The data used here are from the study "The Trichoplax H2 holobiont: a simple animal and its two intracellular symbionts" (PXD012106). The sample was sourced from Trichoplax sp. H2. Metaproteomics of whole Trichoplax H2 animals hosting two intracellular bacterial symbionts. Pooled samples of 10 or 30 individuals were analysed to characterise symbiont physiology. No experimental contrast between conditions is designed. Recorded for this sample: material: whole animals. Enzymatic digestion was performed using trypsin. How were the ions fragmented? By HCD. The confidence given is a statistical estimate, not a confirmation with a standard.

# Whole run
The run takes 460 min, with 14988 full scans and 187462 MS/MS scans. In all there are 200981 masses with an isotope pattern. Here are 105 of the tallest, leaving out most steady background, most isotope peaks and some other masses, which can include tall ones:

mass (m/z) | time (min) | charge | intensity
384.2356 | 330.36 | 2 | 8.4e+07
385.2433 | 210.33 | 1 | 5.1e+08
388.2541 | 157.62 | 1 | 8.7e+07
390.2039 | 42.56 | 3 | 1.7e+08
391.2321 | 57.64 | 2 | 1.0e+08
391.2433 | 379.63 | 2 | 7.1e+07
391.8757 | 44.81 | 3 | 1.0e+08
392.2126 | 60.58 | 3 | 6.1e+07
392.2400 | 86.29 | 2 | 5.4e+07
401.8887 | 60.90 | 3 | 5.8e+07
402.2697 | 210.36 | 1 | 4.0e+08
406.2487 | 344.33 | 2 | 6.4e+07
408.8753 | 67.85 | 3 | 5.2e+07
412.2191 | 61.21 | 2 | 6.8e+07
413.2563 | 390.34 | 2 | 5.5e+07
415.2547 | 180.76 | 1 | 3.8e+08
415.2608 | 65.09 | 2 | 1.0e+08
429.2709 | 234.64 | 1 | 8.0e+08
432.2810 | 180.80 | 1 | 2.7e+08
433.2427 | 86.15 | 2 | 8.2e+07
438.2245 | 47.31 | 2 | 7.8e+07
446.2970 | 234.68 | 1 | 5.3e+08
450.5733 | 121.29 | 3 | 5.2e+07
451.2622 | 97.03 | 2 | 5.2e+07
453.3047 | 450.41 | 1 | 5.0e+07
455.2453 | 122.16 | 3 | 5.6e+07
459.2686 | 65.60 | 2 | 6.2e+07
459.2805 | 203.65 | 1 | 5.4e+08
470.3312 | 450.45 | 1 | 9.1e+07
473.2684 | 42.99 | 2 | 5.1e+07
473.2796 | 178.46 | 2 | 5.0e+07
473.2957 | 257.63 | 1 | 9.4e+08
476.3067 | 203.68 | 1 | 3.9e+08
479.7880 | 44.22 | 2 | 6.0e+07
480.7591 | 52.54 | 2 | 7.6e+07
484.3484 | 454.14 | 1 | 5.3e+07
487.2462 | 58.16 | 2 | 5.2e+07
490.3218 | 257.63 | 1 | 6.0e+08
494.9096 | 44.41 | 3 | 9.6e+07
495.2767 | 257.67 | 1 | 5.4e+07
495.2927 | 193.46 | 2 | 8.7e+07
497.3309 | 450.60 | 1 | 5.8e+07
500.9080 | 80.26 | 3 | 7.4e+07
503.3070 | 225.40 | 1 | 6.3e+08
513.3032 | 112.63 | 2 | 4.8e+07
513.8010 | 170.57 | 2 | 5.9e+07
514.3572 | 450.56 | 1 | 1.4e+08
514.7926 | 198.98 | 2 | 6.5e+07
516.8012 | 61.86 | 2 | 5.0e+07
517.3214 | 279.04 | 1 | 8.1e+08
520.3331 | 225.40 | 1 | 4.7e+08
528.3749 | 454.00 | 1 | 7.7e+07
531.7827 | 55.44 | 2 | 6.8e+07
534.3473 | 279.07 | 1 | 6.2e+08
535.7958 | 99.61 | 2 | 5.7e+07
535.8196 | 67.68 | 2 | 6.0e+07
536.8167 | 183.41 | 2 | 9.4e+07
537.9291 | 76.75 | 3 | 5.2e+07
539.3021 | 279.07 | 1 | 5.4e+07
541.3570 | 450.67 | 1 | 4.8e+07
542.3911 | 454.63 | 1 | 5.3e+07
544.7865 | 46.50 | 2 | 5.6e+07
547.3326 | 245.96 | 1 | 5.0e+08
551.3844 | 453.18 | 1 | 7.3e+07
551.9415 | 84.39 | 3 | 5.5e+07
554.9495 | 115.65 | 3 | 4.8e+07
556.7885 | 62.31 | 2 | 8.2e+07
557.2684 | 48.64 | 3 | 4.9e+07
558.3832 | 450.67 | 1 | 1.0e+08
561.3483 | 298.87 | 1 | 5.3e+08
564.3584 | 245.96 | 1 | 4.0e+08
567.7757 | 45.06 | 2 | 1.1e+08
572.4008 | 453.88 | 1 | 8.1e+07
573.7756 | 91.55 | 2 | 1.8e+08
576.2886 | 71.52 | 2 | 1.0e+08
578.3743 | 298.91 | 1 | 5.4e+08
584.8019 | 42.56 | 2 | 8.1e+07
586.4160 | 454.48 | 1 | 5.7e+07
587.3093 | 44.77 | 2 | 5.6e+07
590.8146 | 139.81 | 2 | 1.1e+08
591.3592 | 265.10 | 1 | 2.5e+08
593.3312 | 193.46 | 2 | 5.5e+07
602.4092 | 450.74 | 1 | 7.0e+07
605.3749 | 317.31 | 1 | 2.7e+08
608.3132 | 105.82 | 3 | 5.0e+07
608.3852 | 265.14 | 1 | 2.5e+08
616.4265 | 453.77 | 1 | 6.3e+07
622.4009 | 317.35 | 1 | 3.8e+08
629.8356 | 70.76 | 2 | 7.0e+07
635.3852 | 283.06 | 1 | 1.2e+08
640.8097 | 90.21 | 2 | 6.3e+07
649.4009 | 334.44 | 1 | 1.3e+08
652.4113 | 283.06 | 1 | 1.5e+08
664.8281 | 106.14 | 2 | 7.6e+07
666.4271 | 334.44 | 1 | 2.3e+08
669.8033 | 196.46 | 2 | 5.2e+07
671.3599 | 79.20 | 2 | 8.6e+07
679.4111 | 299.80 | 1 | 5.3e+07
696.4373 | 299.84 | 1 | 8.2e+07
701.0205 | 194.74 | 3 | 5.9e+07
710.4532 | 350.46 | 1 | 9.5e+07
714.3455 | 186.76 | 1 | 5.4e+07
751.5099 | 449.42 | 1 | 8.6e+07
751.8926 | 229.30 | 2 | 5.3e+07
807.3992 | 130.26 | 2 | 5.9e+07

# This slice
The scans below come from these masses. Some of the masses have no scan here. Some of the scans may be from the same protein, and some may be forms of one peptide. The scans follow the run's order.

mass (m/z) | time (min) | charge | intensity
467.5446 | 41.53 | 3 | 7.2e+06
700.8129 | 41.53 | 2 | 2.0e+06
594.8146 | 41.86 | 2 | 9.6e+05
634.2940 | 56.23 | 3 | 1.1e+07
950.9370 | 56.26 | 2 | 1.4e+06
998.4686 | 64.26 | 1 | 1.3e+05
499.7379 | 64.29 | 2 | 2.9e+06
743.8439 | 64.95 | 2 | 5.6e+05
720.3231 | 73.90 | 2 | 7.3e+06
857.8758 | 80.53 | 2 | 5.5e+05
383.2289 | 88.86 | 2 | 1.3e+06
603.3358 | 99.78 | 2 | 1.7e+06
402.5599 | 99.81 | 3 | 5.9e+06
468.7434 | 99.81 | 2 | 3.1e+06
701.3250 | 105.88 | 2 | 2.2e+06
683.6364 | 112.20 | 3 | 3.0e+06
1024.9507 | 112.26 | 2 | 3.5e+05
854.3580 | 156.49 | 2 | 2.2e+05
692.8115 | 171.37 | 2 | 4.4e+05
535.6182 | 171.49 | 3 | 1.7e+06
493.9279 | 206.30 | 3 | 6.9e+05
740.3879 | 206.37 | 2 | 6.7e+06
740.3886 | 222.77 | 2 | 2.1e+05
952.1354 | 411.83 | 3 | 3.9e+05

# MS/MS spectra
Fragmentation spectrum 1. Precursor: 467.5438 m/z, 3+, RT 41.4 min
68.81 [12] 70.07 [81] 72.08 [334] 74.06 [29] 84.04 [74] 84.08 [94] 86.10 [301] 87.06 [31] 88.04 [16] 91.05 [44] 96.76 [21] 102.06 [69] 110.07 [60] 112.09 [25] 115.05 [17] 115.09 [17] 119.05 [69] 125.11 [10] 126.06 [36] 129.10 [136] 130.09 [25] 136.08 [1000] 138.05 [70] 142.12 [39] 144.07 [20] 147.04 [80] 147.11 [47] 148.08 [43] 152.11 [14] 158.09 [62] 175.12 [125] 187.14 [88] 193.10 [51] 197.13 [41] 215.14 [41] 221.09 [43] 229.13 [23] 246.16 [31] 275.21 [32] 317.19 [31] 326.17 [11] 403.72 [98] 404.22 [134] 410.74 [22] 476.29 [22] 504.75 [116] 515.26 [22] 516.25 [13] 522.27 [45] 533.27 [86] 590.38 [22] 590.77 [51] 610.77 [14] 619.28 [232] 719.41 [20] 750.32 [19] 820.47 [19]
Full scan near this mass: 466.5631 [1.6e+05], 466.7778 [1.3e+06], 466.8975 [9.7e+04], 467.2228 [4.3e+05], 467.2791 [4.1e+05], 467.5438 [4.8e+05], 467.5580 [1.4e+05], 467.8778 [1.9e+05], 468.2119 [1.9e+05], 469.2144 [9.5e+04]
Assignments: 175.12 y1+, 522.27 y4+, 403.72 y6++, 504.75 y8++, 590.77 y10++, 619.28 y11++, 221.09 b2+, 158.09 y1-NH3+, 610.77 y11-NH3++, 193.10 a2+, 87.06 GG-CO internal, 115.05 GG internal, 70.07 P immonium, 84.04 Q-NH3 immonium, 88.04 D immonium, 112.09 R-NH3 immonium, 136.08 Y immonium
Best candidate: YGGDSDRQPYSR - near certain, 99%

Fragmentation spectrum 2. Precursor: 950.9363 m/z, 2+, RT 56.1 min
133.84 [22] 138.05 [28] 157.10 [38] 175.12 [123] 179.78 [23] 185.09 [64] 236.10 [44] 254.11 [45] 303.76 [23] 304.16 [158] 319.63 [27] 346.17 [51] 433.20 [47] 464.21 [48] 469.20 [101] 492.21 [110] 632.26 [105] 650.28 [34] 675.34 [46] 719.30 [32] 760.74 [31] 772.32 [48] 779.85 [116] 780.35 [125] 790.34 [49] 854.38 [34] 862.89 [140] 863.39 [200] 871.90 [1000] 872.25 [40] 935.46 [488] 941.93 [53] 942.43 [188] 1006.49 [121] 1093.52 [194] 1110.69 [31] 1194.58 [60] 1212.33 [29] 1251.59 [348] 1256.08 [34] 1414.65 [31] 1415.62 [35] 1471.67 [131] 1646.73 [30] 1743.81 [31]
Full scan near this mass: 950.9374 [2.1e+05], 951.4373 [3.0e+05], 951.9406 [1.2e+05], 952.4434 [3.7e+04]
Assignments: 175.12 y1+, 304.16 y2+, 433.20 y3+, 675.34 y5+, 935.46 y7+, 1006.49 y8+, 1093.52 y9+, 1194.58 y10+, 1251.59 y11+, 1414.65 y12+, 1471.67 y13+, 779.85 y14++, 871.90 y16++, 650.28 b7+, 862.89 y16-H2O++, 863.39 y16-NH3++, 469.20 b6-H2O+, 632.26 b7-H2O+, 790.34 b9-H2O+, 941.93 precursor-H2O++, 942.43 precursor-NH3++, 157.10 PS-CO internal, 185.09 PS internal, 492.21 PSSGY internal, 780.35 y14++ isotope
Best candidate: SAPSSGYGTSAPYNKEER - near certain, 99%

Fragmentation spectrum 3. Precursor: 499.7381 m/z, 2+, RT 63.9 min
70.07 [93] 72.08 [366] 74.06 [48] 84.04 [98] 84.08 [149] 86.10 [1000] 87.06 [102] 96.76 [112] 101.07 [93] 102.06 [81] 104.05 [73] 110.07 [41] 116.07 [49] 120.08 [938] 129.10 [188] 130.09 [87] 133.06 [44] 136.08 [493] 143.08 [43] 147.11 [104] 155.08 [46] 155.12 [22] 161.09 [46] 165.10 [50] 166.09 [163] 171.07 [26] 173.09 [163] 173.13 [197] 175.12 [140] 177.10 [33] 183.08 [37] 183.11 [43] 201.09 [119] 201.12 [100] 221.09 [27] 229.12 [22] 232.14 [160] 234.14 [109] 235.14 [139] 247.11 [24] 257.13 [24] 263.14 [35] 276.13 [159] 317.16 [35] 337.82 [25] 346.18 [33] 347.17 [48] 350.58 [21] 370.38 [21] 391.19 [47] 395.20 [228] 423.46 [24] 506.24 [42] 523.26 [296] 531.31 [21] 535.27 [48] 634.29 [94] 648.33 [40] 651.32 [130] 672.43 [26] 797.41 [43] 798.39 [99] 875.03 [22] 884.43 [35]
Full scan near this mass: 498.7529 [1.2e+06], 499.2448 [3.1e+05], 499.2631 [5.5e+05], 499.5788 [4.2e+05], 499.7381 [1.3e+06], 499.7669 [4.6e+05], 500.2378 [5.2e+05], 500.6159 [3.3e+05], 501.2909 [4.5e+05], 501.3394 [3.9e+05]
Assignments: 175.12 y1+, 232.14 y2+, 395.20 y3+, 523.26 y4+, 651.32 y5+, 798.39 y6+, 201.09 b2+, 506.24 y4-NH3+, 634.29 y5-NH3+, 391.19 y6-NH3++, 183.08 b2-H2O+, 102.06 a1+, 173.09 a2+, 221.09 YG internal, 257.13 QQ internal, 276.13 FQ internal, 347.17 AFQ internal, 84.04 E-H2O immonium, 101.07 Q immonium, 120.08 F immonium, 136.08 Y immonium
Best candidate: EAFQQYGR - near certain, 99%

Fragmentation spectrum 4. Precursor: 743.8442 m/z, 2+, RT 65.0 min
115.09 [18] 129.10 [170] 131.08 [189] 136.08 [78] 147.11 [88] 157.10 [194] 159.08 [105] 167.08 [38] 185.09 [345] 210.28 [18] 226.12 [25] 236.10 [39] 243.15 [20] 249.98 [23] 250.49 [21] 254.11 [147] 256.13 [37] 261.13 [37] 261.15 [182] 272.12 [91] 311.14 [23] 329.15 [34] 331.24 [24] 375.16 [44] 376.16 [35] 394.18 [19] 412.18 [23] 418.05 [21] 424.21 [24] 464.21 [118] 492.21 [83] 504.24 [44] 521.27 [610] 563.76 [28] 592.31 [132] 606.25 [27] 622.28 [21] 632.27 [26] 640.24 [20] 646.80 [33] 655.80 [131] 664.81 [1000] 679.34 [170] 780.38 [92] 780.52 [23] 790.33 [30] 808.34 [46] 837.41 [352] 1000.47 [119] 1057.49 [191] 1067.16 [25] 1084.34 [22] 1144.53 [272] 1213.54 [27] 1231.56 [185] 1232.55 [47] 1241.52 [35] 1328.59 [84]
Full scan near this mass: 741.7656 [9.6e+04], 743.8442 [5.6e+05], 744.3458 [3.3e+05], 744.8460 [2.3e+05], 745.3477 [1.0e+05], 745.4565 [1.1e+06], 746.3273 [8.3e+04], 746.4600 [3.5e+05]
Relative to scan 2, the neutral mass is about 414.18 Da lighter. Shifted by that mass: that scan's y5+ to 261.15 (y2+ here), y7+ to 521.27 (y4+ here), y8+ to 592.31 (y5+ here), y9+ to 679.34 (y6+ here), y11+ to 837.41 (y8+ here).
Assignments: 147.11 y1+, 261.15 y2+, 521.27 y4+, 592.31 y5+, 679.34 y6+, 837.41 y8+, 1000.47 y9+, 1057.49 y10+, 1144.53 y11+, 1231.56 y12+, 664.81 y13++, 159.08 b2+, 256.13 b3+, 808.34 b9+, 129.10 y1-H2O+, 243.15 y2-H2O+, 504.24 y4-NH3+, 563.76 y11-H2O++, 1213.54 y12-H2O+, 655.80 y13-H2O++, 412.18 b5-H2O+, 632.27 b7-H2O+, 131.08 a2+, 157.10 PS-CO internal, 167.08 PS-H2O internal, 185.09 PS internal, 254.11 PSS-H2O internal, 261.13 PY internal, 272.12 PSS internal, 329.15 PSSG internal, 375.16 PYN internal, 492.21 PSSGY internal, 136.08 Y immonium
Best candidate: SAPSSGYGTSAPYNK - near certain, 99%

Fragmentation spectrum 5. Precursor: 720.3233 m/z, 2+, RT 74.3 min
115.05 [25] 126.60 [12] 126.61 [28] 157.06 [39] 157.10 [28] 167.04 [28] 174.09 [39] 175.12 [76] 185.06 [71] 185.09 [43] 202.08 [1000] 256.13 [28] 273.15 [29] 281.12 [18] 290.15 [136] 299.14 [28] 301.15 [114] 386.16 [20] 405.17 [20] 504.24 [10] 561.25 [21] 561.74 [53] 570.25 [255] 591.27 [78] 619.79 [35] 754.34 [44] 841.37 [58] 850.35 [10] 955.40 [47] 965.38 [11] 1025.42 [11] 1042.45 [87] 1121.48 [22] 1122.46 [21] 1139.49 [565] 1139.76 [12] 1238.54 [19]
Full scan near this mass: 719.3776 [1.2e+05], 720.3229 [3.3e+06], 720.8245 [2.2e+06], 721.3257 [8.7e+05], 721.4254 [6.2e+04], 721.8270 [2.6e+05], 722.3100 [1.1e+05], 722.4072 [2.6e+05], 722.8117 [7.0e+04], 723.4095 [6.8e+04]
Assignments: 175.12 y1+, 290.15 y2+, 405.17 y3+, 504.24 y4+, 591.27 y5+, 754.34 y6+, 841.37 y7+, 955.40 y8+, 1042.45 y9+, 1139.49 y10+, 570.25 y10++, 619.79 y11++, 202.08 b2+, 301.15 b3+, 1025.42 y9-NH3+, 1121.48 y10-H2O+, 1122.46 y10-NH3+, 561.25 y10-H2O++, 561.74 y10-NH3++, 185.06 b2-NH3+, 174.09 a2+, 273.15 a3+, 157.10 PS-CO internal, 185.09 PS internal, 281.12 PSN-H2O internal, 299.14 PSN internal
Best candidate: SNVPSNSYSVDDR - near certain, 99%

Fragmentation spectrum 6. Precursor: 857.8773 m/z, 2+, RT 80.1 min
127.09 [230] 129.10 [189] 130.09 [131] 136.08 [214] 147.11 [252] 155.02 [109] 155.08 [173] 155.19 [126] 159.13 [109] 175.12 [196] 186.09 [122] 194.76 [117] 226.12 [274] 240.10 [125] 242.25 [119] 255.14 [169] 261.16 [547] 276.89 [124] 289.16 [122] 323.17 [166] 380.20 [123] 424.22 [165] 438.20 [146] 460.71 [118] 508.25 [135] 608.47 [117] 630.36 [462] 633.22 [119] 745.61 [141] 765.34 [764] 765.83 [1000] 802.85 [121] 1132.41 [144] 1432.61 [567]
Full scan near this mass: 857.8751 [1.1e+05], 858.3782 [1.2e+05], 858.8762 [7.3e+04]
Assignments: 147.11 y1+, 261.16 y2+, 424.22 y3+, 1432.61 y11+, 765.34 y12++, 186.09 b3+, 380.20 b5+, 508.25 b6+, 129.10 y1-H2O+, 130.09 y1-NH3+, 323.17 PPQ internal, 438.20 PPQD internal, 136.08 Y immonium, 765.83 y12++ isotope
Best candidate: AGGPPQDYNNNYYNK - near certain, 99%

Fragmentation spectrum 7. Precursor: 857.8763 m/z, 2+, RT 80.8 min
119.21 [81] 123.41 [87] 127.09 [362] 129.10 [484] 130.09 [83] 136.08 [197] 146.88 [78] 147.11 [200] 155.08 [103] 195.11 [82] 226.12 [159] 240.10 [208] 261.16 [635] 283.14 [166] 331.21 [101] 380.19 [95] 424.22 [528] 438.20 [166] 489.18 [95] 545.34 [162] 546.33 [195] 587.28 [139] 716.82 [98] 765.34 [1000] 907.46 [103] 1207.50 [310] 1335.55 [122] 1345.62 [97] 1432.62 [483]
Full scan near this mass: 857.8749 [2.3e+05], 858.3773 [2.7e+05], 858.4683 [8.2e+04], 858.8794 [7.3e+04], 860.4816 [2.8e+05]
The same precursor as scan 6. Recurring here: that scan's b5+, y1+, y2+, y3+, y11+ and y12++.
Assignments: 147.11 y1+, 261.16 y2+, 424.22 y3+, 587.28 y4+, 1207.50 y9+, 1335.55 y10+, 1432.62 y11+, 716.82 y11++, 765.34 y12++, 283.14 b4+, 380.19 b5+, 129.10 y1-H2O+, 130.09 y1-NH3+, 127.09 GP-CO internal, 155.08 GP internal, 195.11 PP internal, 226.12 PQ internal, 438.20 PPQD internal, 136.08 Y immonium
Best candidate: AGGPPQDYNNNYYNK - near certain, 99%

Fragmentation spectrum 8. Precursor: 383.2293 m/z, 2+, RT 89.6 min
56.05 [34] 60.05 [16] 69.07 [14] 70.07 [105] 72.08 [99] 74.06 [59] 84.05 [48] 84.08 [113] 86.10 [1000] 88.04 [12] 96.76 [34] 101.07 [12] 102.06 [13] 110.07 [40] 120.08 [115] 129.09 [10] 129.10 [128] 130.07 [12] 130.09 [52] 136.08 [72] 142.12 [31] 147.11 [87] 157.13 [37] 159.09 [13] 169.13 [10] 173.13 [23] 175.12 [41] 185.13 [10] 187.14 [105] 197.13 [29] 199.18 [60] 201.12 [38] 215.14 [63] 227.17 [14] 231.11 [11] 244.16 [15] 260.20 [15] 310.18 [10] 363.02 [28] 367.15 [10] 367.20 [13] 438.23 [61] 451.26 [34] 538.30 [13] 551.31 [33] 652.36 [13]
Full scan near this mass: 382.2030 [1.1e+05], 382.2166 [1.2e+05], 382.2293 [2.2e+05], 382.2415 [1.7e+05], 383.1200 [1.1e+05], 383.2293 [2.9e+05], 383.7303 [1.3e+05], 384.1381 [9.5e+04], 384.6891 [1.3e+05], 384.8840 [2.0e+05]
Assignments: 147.11 y1+, 310.18 y2+, 367.20 y3+, 438.23 y4+, 551.31 y5+, 652.36 y6+, 215.14 b2+, 129.10 y1-H2O+, 130.09 y1-NH3+, 197.13 b2-H2O+, 187.14 a2+, 157.13 IA-CO internal, 185.13 IA internal, 74.06 T immonium, 84.08 K-NH3 immonium, 86.10 L/I immonium, 136.08 Y immonium
Best candidate: ITIAGYK - near certain, 99%

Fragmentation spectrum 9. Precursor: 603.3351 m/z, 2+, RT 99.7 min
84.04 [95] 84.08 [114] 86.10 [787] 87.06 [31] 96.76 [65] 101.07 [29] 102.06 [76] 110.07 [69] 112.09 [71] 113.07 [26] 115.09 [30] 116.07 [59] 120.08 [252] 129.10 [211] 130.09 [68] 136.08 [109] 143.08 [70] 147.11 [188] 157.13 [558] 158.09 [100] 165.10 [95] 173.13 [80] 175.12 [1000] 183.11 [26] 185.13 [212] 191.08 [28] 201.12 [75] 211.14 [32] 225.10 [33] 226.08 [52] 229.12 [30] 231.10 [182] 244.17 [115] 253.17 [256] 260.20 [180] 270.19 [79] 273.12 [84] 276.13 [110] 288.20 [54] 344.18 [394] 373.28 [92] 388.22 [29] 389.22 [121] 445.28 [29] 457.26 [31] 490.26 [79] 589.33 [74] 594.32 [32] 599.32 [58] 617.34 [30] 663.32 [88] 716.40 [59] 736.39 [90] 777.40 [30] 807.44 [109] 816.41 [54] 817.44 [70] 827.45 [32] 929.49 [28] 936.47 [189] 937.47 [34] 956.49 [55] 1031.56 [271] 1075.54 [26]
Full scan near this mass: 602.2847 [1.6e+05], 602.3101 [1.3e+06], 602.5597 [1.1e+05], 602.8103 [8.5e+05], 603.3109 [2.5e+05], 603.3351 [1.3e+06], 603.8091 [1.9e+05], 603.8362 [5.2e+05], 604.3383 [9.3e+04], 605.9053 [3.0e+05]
Assignments: 175.12 y1+, 389.22 y3+, 490.26 y4+, 589.33 y5+, 736.39 y6+, 807.44 y7+, 936.47 y8+, 270.19 b2+, 617.34 b5+, 716.40 b6+, 817.44 b7+, 1031.56 b9+, 158.09 y1-NH3+, 273.12 y2-NH3+, 1075.54 y9-NH3+, 253.17 b2-NH3+, 599.32 b5-H2O+, 594.32 precursor-H2O++, 173.13 VT-CO internal, 183.11 VT-H2O internal, 201.12 VT internal, 84.04 E-H2O immonium, 86.10 L/I immonium, 102.06 E immonium, 112.09 R-NH3 immonium, 120.08 F immonium
Best candidate: LREAFVTVDR - near certain, 99%

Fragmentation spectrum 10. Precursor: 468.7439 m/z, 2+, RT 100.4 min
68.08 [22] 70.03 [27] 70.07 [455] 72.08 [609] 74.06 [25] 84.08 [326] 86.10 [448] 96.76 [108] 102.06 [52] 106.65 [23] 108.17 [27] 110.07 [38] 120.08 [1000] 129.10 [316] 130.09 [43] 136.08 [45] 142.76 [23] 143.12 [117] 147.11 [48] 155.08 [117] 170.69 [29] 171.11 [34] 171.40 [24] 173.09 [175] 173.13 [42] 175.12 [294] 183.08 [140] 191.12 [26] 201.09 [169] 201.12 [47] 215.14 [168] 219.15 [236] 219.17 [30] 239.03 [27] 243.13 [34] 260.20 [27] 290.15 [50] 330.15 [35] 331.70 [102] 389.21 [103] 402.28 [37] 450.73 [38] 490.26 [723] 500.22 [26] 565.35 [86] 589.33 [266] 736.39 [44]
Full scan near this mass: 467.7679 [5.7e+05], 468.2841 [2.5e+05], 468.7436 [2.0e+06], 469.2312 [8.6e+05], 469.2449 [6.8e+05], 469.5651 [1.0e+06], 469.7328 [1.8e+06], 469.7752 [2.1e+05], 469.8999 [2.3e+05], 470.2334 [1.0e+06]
Compared with scan 9, the neutral mass is about 269.18 Da lighter. Shared peaks include that scan's y1+, y3+, y4+, y5+ and y6+.
Assignments: 175.12 y1+, 290.15 y2+, 389.21 y3+, 490.26 y4+, 589.33 y5+, 736.39 y6+, 201.09 b2+, 183.08 b2-H2O+, 330.15 b3-H2O+, 102.06 a1+, 173.09 a2+, 173.13 VT-CO internal, 201.12 VT internal, 72.08 V immonium, 74.06 T immonium, 120.08 F immonium
Best candidate: EAFVTVDR - near certain, 99%

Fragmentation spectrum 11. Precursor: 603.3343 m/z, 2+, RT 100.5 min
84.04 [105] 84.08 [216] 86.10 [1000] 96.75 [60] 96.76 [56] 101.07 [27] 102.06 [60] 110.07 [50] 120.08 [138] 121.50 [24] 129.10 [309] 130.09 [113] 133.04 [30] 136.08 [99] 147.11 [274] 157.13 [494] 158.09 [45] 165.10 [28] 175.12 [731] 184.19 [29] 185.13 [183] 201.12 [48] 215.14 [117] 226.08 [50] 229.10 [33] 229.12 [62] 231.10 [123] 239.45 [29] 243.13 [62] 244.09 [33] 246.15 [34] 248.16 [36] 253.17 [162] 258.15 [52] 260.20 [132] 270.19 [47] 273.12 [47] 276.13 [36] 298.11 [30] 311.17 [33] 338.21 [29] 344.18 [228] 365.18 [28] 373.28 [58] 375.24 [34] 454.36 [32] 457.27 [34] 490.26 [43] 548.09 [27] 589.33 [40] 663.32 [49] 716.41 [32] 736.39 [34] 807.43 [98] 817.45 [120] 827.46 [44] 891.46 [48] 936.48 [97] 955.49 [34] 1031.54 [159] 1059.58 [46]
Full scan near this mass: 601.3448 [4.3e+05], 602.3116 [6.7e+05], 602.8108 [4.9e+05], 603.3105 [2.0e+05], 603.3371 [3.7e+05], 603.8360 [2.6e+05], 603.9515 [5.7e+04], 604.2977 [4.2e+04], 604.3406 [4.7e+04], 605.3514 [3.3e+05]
Same precursor as scan 9. Recurring here: scan 9's b7+, b9+, y1+, y4+, y5+, y6+, y7+ and y8+.
Assignments: 175.12 y1+, 490.26 y4+, 589.33 y5+, 736.39 y6+, 807.43 y7+, 936.48 y8+, 270.19 b2+, 716.41 b6+, 817.45 b7+, 1031.54 b9+, 158.09 y1-NH3+, 273.12 y2-NH3+, 253.17 b2-NH3+, 201.12 VT internal, 84.04 E-H2O immonium, 86.10 L/I immonium, 102.06 E immonium, 120.08 F immonium
Best candidate: LREAFVTVDR - near certain, 99%

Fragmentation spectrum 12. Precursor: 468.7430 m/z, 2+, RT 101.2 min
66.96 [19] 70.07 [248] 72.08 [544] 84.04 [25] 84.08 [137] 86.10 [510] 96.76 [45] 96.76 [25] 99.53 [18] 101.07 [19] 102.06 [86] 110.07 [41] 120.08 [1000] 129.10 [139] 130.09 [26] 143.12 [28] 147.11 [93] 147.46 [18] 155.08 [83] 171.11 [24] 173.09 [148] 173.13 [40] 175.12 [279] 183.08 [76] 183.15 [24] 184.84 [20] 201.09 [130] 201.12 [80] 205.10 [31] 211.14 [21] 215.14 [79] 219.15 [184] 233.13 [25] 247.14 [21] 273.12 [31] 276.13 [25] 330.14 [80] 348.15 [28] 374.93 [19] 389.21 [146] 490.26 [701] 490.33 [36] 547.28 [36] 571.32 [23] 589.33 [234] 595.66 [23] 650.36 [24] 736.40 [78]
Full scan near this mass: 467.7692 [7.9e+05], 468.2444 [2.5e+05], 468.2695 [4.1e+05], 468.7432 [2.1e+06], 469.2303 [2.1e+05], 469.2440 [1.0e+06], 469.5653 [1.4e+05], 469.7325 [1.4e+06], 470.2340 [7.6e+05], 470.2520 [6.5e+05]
Same precursor as scan 10. Shared peaks include that scan's b2+, y1+, y3+, y4+, y5+ and y6+.
Assignments: 175.12 y1+, 389.21 y3+, 490.26 y4+, 589.33 y5+, 736.40 y6+, 201.09 b2+, 348.15 b3+, 273.12 y2-NH3+, 571.32 y5-H2O+, 183.08 b2-H2O+, 330.14 b3-H2O+, 102.06 a1+, 173.09 a2+, 173.13 VT-CO internal, 201.12 VT internal, 219.15 FV-CO internal, 247.14 FV internal, 72.08 V immonium, 84.04 E-H2O immonium, 120.08 F immonium
Best candidate: EAFVTVDR - near certain, 99%

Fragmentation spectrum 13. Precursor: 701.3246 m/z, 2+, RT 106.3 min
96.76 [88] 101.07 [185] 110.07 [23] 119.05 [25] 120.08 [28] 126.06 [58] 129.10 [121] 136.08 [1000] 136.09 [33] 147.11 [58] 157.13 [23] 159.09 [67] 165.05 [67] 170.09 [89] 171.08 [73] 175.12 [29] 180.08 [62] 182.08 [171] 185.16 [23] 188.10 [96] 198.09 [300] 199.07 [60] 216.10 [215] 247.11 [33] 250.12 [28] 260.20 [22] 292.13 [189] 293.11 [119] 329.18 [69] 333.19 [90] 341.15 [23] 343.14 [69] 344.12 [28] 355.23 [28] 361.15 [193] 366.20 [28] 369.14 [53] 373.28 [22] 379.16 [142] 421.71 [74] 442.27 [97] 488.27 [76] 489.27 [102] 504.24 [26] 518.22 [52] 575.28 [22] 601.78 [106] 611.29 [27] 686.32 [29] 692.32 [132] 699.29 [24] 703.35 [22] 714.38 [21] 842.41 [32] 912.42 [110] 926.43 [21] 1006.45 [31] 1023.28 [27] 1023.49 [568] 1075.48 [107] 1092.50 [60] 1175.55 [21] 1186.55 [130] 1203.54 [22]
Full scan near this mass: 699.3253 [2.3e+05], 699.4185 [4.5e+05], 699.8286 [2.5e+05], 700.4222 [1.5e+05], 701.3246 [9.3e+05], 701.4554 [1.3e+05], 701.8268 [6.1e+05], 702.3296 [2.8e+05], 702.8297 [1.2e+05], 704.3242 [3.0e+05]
Assignments: 182.08 y1+, 699.29 y5+, 926.43 y7+, 1023.49 y8+, 1186.55 y9+, 216.10 b2+, 379.16 b3+, 703.35 b6+, 292.13 y2-H2O+, 293.11 y2-NH3+, 1006.45 y8-NH3+, 198.09 b2-H2O+, 199.07 b2-NH3+, 361.15 b3-H2O+, 686.32 b6-NH3+, 912.42 b8-NH3+, 1075.48 b9-NH3+, 1203.54 b10-NH3+, 601.78 b10-H2O++, 101.07 a1+, 188.10 a2+, 692.32 precursor-H2O++, 518.22 PEYQ internal, 136.08 Y immonium
Best candidate: QSYPARPEYQY - near certain, 99%

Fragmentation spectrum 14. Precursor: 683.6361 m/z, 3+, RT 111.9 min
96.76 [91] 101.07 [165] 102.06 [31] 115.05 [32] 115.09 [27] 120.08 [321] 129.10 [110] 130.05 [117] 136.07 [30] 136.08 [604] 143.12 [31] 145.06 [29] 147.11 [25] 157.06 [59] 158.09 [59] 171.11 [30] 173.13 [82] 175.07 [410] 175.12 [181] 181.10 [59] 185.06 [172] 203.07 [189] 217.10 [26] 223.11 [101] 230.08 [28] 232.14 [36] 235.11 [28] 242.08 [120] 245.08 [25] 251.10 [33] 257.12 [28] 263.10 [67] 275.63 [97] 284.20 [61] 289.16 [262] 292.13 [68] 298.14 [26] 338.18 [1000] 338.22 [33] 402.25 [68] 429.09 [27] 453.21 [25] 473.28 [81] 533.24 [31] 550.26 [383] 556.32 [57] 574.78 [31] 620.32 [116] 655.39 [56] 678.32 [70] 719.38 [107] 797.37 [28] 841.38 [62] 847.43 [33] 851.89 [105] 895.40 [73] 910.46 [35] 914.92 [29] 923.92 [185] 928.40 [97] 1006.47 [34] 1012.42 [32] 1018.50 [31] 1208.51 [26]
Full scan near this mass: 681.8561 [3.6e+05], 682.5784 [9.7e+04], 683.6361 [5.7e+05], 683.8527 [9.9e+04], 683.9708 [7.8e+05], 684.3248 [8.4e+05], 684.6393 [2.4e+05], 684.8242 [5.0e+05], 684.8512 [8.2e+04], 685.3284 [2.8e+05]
Assignments: 175.12 y1+, 338.18 y2+, 453.21 y3+, 550.26 y4+, 275.63 y4++, 678.32 y5+, 841.38 y6+, 851.89 y14++, 895.40 y15++, 923.92 y16++, 203.07 b2+, 1208.51 b12+, 158.09 y1-NH3+, 533.24 y4-NH3+, 914.92 y16-H2O++, 185.06 b2-H2O+, 242.08 b3-H2O+, 175.07 a2+, 145.06 SG internal, 223.11 SY-CO internal, 251.10 SY internal, 292.13 YQ internal, 298.14 PEA internal, 101.07 Q immonium, 102.06 E immonium, 136.08 Y immonium
Best candidate: DSGSSYRPEAASYQPDYR - near certain, 99%
Probable co-eluting peptide: FDSGNQVM[+15.9949]AIGGR/2 at m/z 684.32, with 232.14 y2+, 263.10 b2+, 289.16 y3+, 402.25 y4+, 473.28 y5+, 620.32 y6+, 719.38 y7+

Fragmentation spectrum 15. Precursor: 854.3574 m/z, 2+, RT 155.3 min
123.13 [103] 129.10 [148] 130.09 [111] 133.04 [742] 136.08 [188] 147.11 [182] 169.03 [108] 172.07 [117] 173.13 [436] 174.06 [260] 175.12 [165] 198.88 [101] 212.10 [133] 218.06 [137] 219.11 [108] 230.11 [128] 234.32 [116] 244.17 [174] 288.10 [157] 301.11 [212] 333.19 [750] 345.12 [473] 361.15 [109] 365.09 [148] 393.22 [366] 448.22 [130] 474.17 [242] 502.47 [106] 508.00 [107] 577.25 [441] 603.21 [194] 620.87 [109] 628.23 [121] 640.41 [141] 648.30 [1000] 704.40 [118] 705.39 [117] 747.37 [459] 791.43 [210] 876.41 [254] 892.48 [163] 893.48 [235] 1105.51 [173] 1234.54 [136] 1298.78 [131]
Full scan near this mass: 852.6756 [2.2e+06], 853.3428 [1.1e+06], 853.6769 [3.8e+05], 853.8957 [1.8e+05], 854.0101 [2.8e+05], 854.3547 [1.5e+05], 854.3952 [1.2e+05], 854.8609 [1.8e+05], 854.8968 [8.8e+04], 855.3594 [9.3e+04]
Assignments: 175.12 y1+, 333.19 y3+, 448.22 y4+, 577.25 y5+, 648.30 y6+, 747.37 y7+, 876.41 y8+, 1105.51 y10+, 1234.54 y11+, 174.06 b1+, 288.10 b2+, 345.12 b3+, 474.17 b4+, 603.21 b5+, 172.07 NG internal, 212.10 TQ-H2O internal, 230.11 TQ internal, 301.11 NGE internal
Best candidate: [+42.0106]-MNGEETQEVAEDGTR - near certain, 99%

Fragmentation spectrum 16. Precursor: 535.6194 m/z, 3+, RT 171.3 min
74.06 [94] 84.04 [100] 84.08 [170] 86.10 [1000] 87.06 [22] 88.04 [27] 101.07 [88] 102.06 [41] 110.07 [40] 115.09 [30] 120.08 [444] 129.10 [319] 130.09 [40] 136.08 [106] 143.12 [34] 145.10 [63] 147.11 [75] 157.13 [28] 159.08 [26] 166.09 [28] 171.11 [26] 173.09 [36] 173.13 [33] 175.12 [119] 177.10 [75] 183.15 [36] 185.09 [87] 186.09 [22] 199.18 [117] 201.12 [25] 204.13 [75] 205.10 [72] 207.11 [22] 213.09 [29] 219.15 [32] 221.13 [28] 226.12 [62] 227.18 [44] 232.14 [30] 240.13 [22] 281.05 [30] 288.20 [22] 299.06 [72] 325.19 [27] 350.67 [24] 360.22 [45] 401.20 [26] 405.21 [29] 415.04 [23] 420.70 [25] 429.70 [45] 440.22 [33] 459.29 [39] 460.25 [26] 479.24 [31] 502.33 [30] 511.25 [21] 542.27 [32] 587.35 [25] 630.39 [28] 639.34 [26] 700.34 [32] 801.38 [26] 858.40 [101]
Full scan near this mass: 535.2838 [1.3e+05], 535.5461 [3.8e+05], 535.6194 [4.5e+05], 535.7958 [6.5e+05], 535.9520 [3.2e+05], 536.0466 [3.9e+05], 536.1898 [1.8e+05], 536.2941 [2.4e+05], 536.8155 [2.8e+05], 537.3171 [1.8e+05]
Assignments: 147.11 y1+, 74.06 y1++, 204.13 y2+, 360.22 y4+, 459.29 y5+, 587.35 y6+, 213.09 b2+, 129.10 y1-H2O+, 130.09 y1-NH3+, 88.04 a1+, 185.09 a2+, 84.04 Q-NH3 immonium, 84.08 K-NH3 immonium, 101.07 Q immonium, 120.08 F immonium
Best candidate: DPGQKPFTFQVGVGK - very likely, 90%
Probable co-eluting peptide: ILKPQVDAIGFVGTGTHTER/4 at m/z 535.55, with 175.12 y1+, 227.18 b2+, 405.21 y3+, 542.27 y4+, 700.34 y6+, 801.38 y7+, 858.40 y8+

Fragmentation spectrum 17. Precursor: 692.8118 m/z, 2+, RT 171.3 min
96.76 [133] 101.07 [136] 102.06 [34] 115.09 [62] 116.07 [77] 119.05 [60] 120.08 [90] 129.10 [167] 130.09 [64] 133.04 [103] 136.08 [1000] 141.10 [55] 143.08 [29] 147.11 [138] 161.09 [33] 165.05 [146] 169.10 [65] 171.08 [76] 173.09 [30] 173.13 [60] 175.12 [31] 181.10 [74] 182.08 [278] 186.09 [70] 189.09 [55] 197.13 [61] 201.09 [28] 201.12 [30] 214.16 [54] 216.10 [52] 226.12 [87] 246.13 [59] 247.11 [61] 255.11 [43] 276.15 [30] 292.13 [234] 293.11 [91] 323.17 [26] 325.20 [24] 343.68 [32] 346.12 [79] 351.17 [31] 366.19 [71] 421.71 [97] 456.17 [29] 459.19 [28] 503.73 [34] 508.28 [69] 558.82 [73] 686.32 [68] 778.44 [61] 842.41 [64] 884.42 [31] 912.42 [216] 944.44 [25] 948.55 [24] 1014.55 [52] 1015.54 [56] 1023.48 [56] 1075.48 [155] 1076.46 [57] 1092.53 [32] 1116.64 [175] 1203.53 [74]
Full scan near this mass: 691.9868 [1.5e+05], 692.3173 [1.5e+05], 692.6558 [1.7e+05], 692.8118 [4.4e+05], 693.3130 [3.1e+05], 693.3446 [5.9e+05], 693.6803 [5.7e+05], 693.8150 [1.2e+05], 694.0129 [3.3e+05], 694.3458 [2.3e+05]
Against scan 13, this peptide measures about 17.03 Da lighter. Recurring here: that scan's y1+ and y8+. Shifted by that mass: that scan's b6+ to 686.32.
Assignments: 182.08 y1+, 1023.48 y8+, 459.19 b4+, 686.32 b6+, 912.42 b8+, 1075.48 b9+, 1203.53 b10+, 292.13 y2-H2O+, 293.11 y2-NH3+, 456.17 y3-NH3+, 503.73 y8-NH3++, 171.08 a2+, 884.42 a8+, 325.20 PAR internal, 101.07 Q immonium, 102.06 E immonium, 136.08 Y immonium
Best candidate: [-17.0265]-QSYPARPEYQY - near certain, 99%
Probable co-eluting peptide: ANC[+57.0215]IDSTAEPAAVFAGEVKK/3 at m/z 693.35, with 147.11 y1+, 186.09 b2+, 346.12 b3+, 778.44 y7+, 948.55 y9+, 1116.64 y11+

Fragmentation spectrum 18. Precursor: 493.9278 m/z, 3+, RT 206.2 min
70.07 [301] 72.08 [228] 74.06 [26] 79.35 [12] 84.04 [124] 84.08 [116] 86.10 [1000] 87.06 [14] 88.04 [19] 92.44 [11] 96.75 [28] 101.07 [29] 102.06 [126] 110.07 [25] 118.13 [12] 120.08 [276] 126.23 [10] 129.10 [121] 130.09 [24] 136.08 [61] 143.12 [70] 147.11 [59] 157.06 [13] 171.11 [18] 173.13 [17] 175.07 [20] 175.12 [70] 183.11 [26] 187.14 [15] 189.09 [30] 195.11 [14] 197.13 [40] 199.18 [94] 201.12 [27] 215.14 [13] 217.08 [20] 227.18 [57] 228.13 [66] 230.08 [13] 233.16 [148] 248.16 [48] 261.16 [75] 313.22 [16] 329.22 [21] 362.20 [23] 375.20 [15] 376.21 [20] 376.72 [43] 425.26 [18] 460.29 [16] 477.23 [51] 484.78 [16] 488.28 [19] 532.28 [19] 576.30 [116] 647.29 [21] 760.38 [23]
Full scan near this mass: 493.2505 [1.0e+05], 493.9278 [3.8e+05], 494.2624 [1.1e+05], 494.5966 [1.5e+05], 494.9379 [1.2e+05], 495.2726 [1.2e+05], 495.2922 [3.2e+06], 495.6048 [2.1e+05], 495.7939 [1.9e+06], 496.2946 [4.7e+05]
Assignments: 147.11 y1+, 74.06 y1++, 248.16 y2+, 362.20 y3+, 477.23 y4+, 576.30 y5+, 261.16 b2+, 488.28 b5+, 129.10 y1-H2O+, 130.09 y1-NH3+, 233.16 a2+, 460.29 a5+, 143.12 IG-CO internal, 157.06 SS-H2O internal, 171.11 IG internal, 173.13 LS-CO internal, 175.07 SS internal, 183.11 LS-H2O internal, 189.09 SE-CO internal, 201.12 LS internal, 217.08 SE internal, 228.13 IGG internal, 230.08 DN internal, 375.20 FIGG internal, 72.08 V immonium, 84.04 E-H2O immonium, 84.08 K-NH3 immonium, 86.10 L/I immonium, 87.06 N immonium, 88.04 D immonium, 102.06 E immonium, 120.08 F immonium
Best candidate: LFIGGLSSEVDNTK - near certain, 99%

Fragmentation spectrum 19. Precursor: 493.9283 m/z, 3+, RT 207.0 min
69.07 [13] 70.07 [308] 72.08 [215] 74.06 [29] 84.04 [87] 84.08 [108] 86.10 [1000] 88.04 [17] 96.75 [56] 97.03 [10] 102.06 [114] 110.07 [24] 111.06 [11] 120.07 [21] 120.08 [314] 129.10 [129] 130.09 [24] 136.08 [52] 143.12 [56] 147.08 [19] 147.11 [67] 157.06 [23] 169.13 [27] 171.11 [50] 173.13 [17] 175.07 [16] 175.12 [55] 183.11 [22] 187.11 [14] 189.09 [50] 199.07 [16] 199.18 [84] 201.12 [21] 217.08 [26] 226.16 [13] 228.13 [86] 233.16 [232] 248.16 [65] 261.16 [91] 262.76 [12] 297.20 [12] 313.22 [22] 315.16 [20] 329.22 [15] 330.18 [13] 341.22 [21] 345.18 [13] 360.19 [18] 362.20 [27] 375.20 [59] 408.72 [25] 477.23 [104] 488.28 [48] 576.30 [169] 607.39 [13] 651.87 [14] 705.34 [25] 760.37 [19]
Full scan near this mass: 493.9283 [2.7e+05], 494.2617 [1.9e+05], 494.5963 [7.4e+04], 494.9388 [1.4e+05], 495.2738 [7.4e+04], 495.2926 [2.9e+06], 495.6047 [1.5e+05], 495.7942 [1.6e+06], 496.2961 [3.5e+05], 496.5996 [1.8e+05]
Same precursor as scan 18. Shared peaks include scan 18's b2+, b5+, y1+, y1++, y2+, y3+, y4+ and y5+.
Assignments: 147.11 y1+, 74.06 y1++, 248.16 y2+, 362.20 y3+, 477.23 y4+, 576.30 y5+, 705.34 y6+, 261.16 b2+, 488.28 b5+, 129.10 y1-H2O+, 130.09 y1-NH3+, 345.18 y3-NH3+, 233.16 a2+, 143.12 IG-CO internal, 147.08 SS-CO internal, 157.06 SS-H2O internal, 171.11 IG internal, 173.13 LS-CO internal, 175.07 SS internal, 183.11 LS-H2O internal, 189.09 SE-CO internal, 199.07 SE-H2O internal, 201.12 LS internal, 217.08 SE internal, 228.13 IGG internal, 315.16 GGLS internal, 341.22 IGGL internal, 375.20 FIGG internal, 72.08 V immonium, 84.04 E-H2O immonium, 84.08 K-NH3 immonium, 86.10 L/I immonium, 88.04 D immonium, 102.06 E immonium, 120.08 F immonium
Best candidate: LFIGGLSSEVDNTK - near certain, 99%

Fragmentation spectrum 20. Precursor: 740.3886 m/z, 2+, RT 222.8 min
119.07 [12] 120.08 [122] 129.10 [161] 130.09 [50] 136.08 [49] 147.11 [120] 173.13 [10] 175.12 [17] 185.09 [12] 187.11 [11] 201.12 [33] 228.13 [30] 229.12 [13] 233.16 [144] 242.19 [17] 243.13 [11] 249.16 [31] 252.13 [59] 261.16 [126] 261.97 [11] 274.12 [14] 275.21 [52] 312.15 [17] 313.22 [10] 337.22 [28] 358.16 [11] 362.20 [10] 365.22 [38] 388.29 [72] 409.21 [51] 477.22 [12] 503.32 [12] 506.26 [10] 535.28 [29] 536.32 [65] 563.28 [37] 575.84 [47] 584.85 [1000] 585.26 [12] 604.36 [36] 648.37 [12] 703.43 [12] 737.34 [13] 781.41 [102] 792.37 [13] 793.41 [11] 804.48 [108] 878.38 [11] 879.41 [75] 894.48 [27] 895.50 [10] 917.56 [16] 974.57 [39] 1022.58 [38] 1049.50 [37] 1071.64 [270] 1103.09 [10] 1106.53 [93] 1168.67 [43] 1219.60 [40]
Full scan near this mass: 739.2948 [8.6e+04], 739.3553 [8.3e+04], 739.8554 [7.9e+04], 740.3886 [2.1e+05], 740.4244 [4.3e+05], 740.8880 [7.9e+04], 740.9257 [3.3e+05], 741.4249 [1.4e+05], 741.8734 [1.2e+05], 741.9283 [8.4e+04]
Same neutral mass as scan 19, in a different charge state, but 16 min later. Recurring here: that scan's b2+, y1+, y3+ and y4+.
Assignments: 147.11 y1+, 362.20 y3+, 477.22 y4+, 792.37 y7+, 879.41 y8+, 1049.50 y10+, 1106.53 y11+, 1219.60 y12+, 261.16 b2+, 129.10 y1-H2O+, 130.09 y1-NH3+, 233.16 a2+, 228.13 IGG internal, 120.08 F immonium
Best candidate: LFIGGLSSEVDNTK - near certain, 99%

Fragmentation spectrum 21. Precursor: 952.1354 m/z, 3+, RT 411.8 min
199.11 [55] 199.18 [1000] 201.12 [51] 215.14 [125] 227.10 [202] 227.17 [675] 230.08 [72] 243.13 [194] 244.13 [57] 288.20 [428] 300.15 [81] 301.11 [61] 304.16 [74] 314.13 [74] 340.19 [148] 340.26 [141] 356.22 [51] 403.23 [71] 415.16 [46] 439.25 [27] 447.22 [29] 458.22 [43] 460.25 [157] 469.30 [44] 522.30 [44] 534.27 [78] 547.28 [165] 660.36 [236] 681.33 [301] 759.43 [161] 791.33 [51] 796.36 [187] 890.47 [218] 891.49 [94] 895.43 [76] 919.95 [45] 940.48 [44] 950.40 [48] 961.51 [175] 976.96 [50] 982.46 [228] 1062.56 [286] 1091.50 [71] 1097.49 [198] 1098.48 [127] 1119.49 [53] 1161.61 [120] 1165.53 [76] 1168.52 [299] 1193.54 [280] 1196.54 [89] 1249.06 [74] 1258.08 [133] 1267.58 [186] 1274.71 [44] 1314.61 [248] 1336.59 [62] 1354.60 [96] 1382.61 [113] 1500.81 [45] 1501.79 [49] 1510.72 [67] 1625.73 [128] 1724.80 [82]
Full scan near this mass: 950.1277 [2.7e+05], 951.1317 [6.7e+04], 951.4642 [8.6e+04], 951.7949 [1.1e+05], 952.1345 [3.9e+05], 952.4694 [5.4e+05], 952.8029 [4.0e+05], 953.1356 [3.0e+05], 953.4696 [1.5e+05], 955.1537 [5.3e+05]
Assignments: 304.16 y2+, 403.23 y3+, 534.27 y4+, 681.33 y5+, 796.36 y6+, 895.43 y7+, 982.46 y8+, 1097.49 y9+, 1168.52 y10+, 1267.58 y11+, 1382.61 y12+, 1510.72 y13+, 1625.73 y14+, 1724.80 y15+, 976.96 y17++, 1091.50 y19++, 1193.54 y21++, 1258.08 y22++, 1314.61 y23++, 227.17 b2+, 340.26 b3+, 469.30 b4+, 1249.06 y22-H2O++, 199.18 a2+, 215.14 LE-CO internal, 230.08 ND internal, 243.13 LE internal, 244.13 DK internal, 300.15 LEG internal, 356.22 ILE internal, 447.22 LEGF internal, 458.22 VDKD internal
Best candidate: IILEGFNDDIVDKDVADSVDFMVER - near certain, 99%

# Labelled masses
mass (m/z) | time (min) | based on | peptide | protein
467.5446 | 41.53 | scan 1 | YGGDSDRQPYSR | RRM domain-containing protein (B3RIY8)
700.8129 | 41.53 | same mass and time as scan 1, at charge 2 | YGGDSDRQPYSR | RRM domain-containing protein (B3RIY8)
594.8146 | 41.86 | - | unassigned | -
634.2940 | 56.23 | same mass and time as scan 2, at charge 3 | SAPSSGYGTSAPYNKEER | RRM domain-containing protein (B3RIY8)
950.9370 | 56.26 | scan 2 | SAPSSGYGTSAPYNKEER | RRM domain-containing protein (B3RIY8)
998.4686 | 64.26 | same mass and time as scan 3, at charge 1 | EAFQQYGR | RRM domain-containing protein (B3RIY8)
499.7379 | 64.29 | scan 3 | EAFQQYGR | RRM domain-containing protein (B3RIY8)
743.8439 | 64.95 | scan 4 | SAPSSGYGTSAPYNK | RRM domain-containing protein (B3RIY8)
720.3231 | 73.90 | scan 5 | SNVPSNSYSVDDR | RRM domain-containing protein (B3RIY8)
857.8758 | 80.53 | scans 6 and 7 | AGGPPQDYNNNYYNK | RRM domain-containing protein (B3RIY8)
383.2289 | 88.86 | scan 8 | ITIAGYK | peptidylprolyl isomerase (B3RNT2)
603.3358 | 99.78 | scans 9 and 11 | LREAFVTVDR | RRM domain-containing protein (B3RIY8)
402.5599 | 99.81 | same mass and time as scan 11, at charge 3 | LREAFVTVDR | RRM domain-containing protein (B3RIY8)
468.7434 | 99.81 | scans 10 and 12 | EAFVTVDR | RRM domain-containing protein (B3RIY8)
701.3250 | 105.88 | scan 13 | QSYPARPEYQY | RRM domain-containing protein (B3RIY8)
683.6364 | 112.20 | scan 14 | DSGSSYRPEAASYQPDYR | RRM domain-containing protein (B3RIY8)
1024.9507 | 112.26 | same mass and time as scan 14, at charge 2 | DSGSSYRPEAASYQPDYR | RRM domain-containing protein (B3RIY8)
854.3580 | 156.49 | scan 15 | [+42.0106]-MNGEETQEVAEDGTR | RRM domain-containing protein (B3RIY8)
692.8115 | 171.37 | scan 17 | [-17.0265]-QSYPARPEYQY | RRM domain-containing protein (B3RIY8)
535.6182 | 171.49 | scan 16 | DPGQKPFTFQVGVGK | peptidylprolyl isomerase (B3RNT2)
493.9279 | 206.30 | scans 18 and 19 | LFIGGLSSEVDNTK | RRM domain-containing protein (B3RIY8)
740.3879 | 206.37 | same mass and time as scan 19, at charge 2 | LFIGGLSSEVDNTK | RRM domain-containing protein (B3RIY8)
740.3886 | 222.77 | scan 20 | LFIGGLSSEVDNTK | RRM domain-containing protein (B3RIY8)
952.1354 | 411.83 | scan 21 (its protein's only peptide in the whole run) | IILEGFNDDIVDKDVADSVDFMVER | Maspardin (B3RRR2) (rests on one peptide)

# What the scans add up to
- Scans 1, 2, 3, 4, 5, 6, 7, 9, 10, 11, 12, 13, 14, 15, 17, 18, 19 and 20: 12 peptides of RRM domain-containing protein (TRIADDRAFT_51418, B3RIY8, Trichoplax adhaerens). These scans cover residues 1-29, 32-49, 143-169, 173-208, 235-247 and 320-330 of its 330 residues.
- Scans 8 and 16: 2 peptides of peptidylprolyl isomerase (TRIADDRAFT_21313, B3RNT2, Trichoplax adhaerens). These scans cover residues 50-64 and 84-90 of its 118 residues.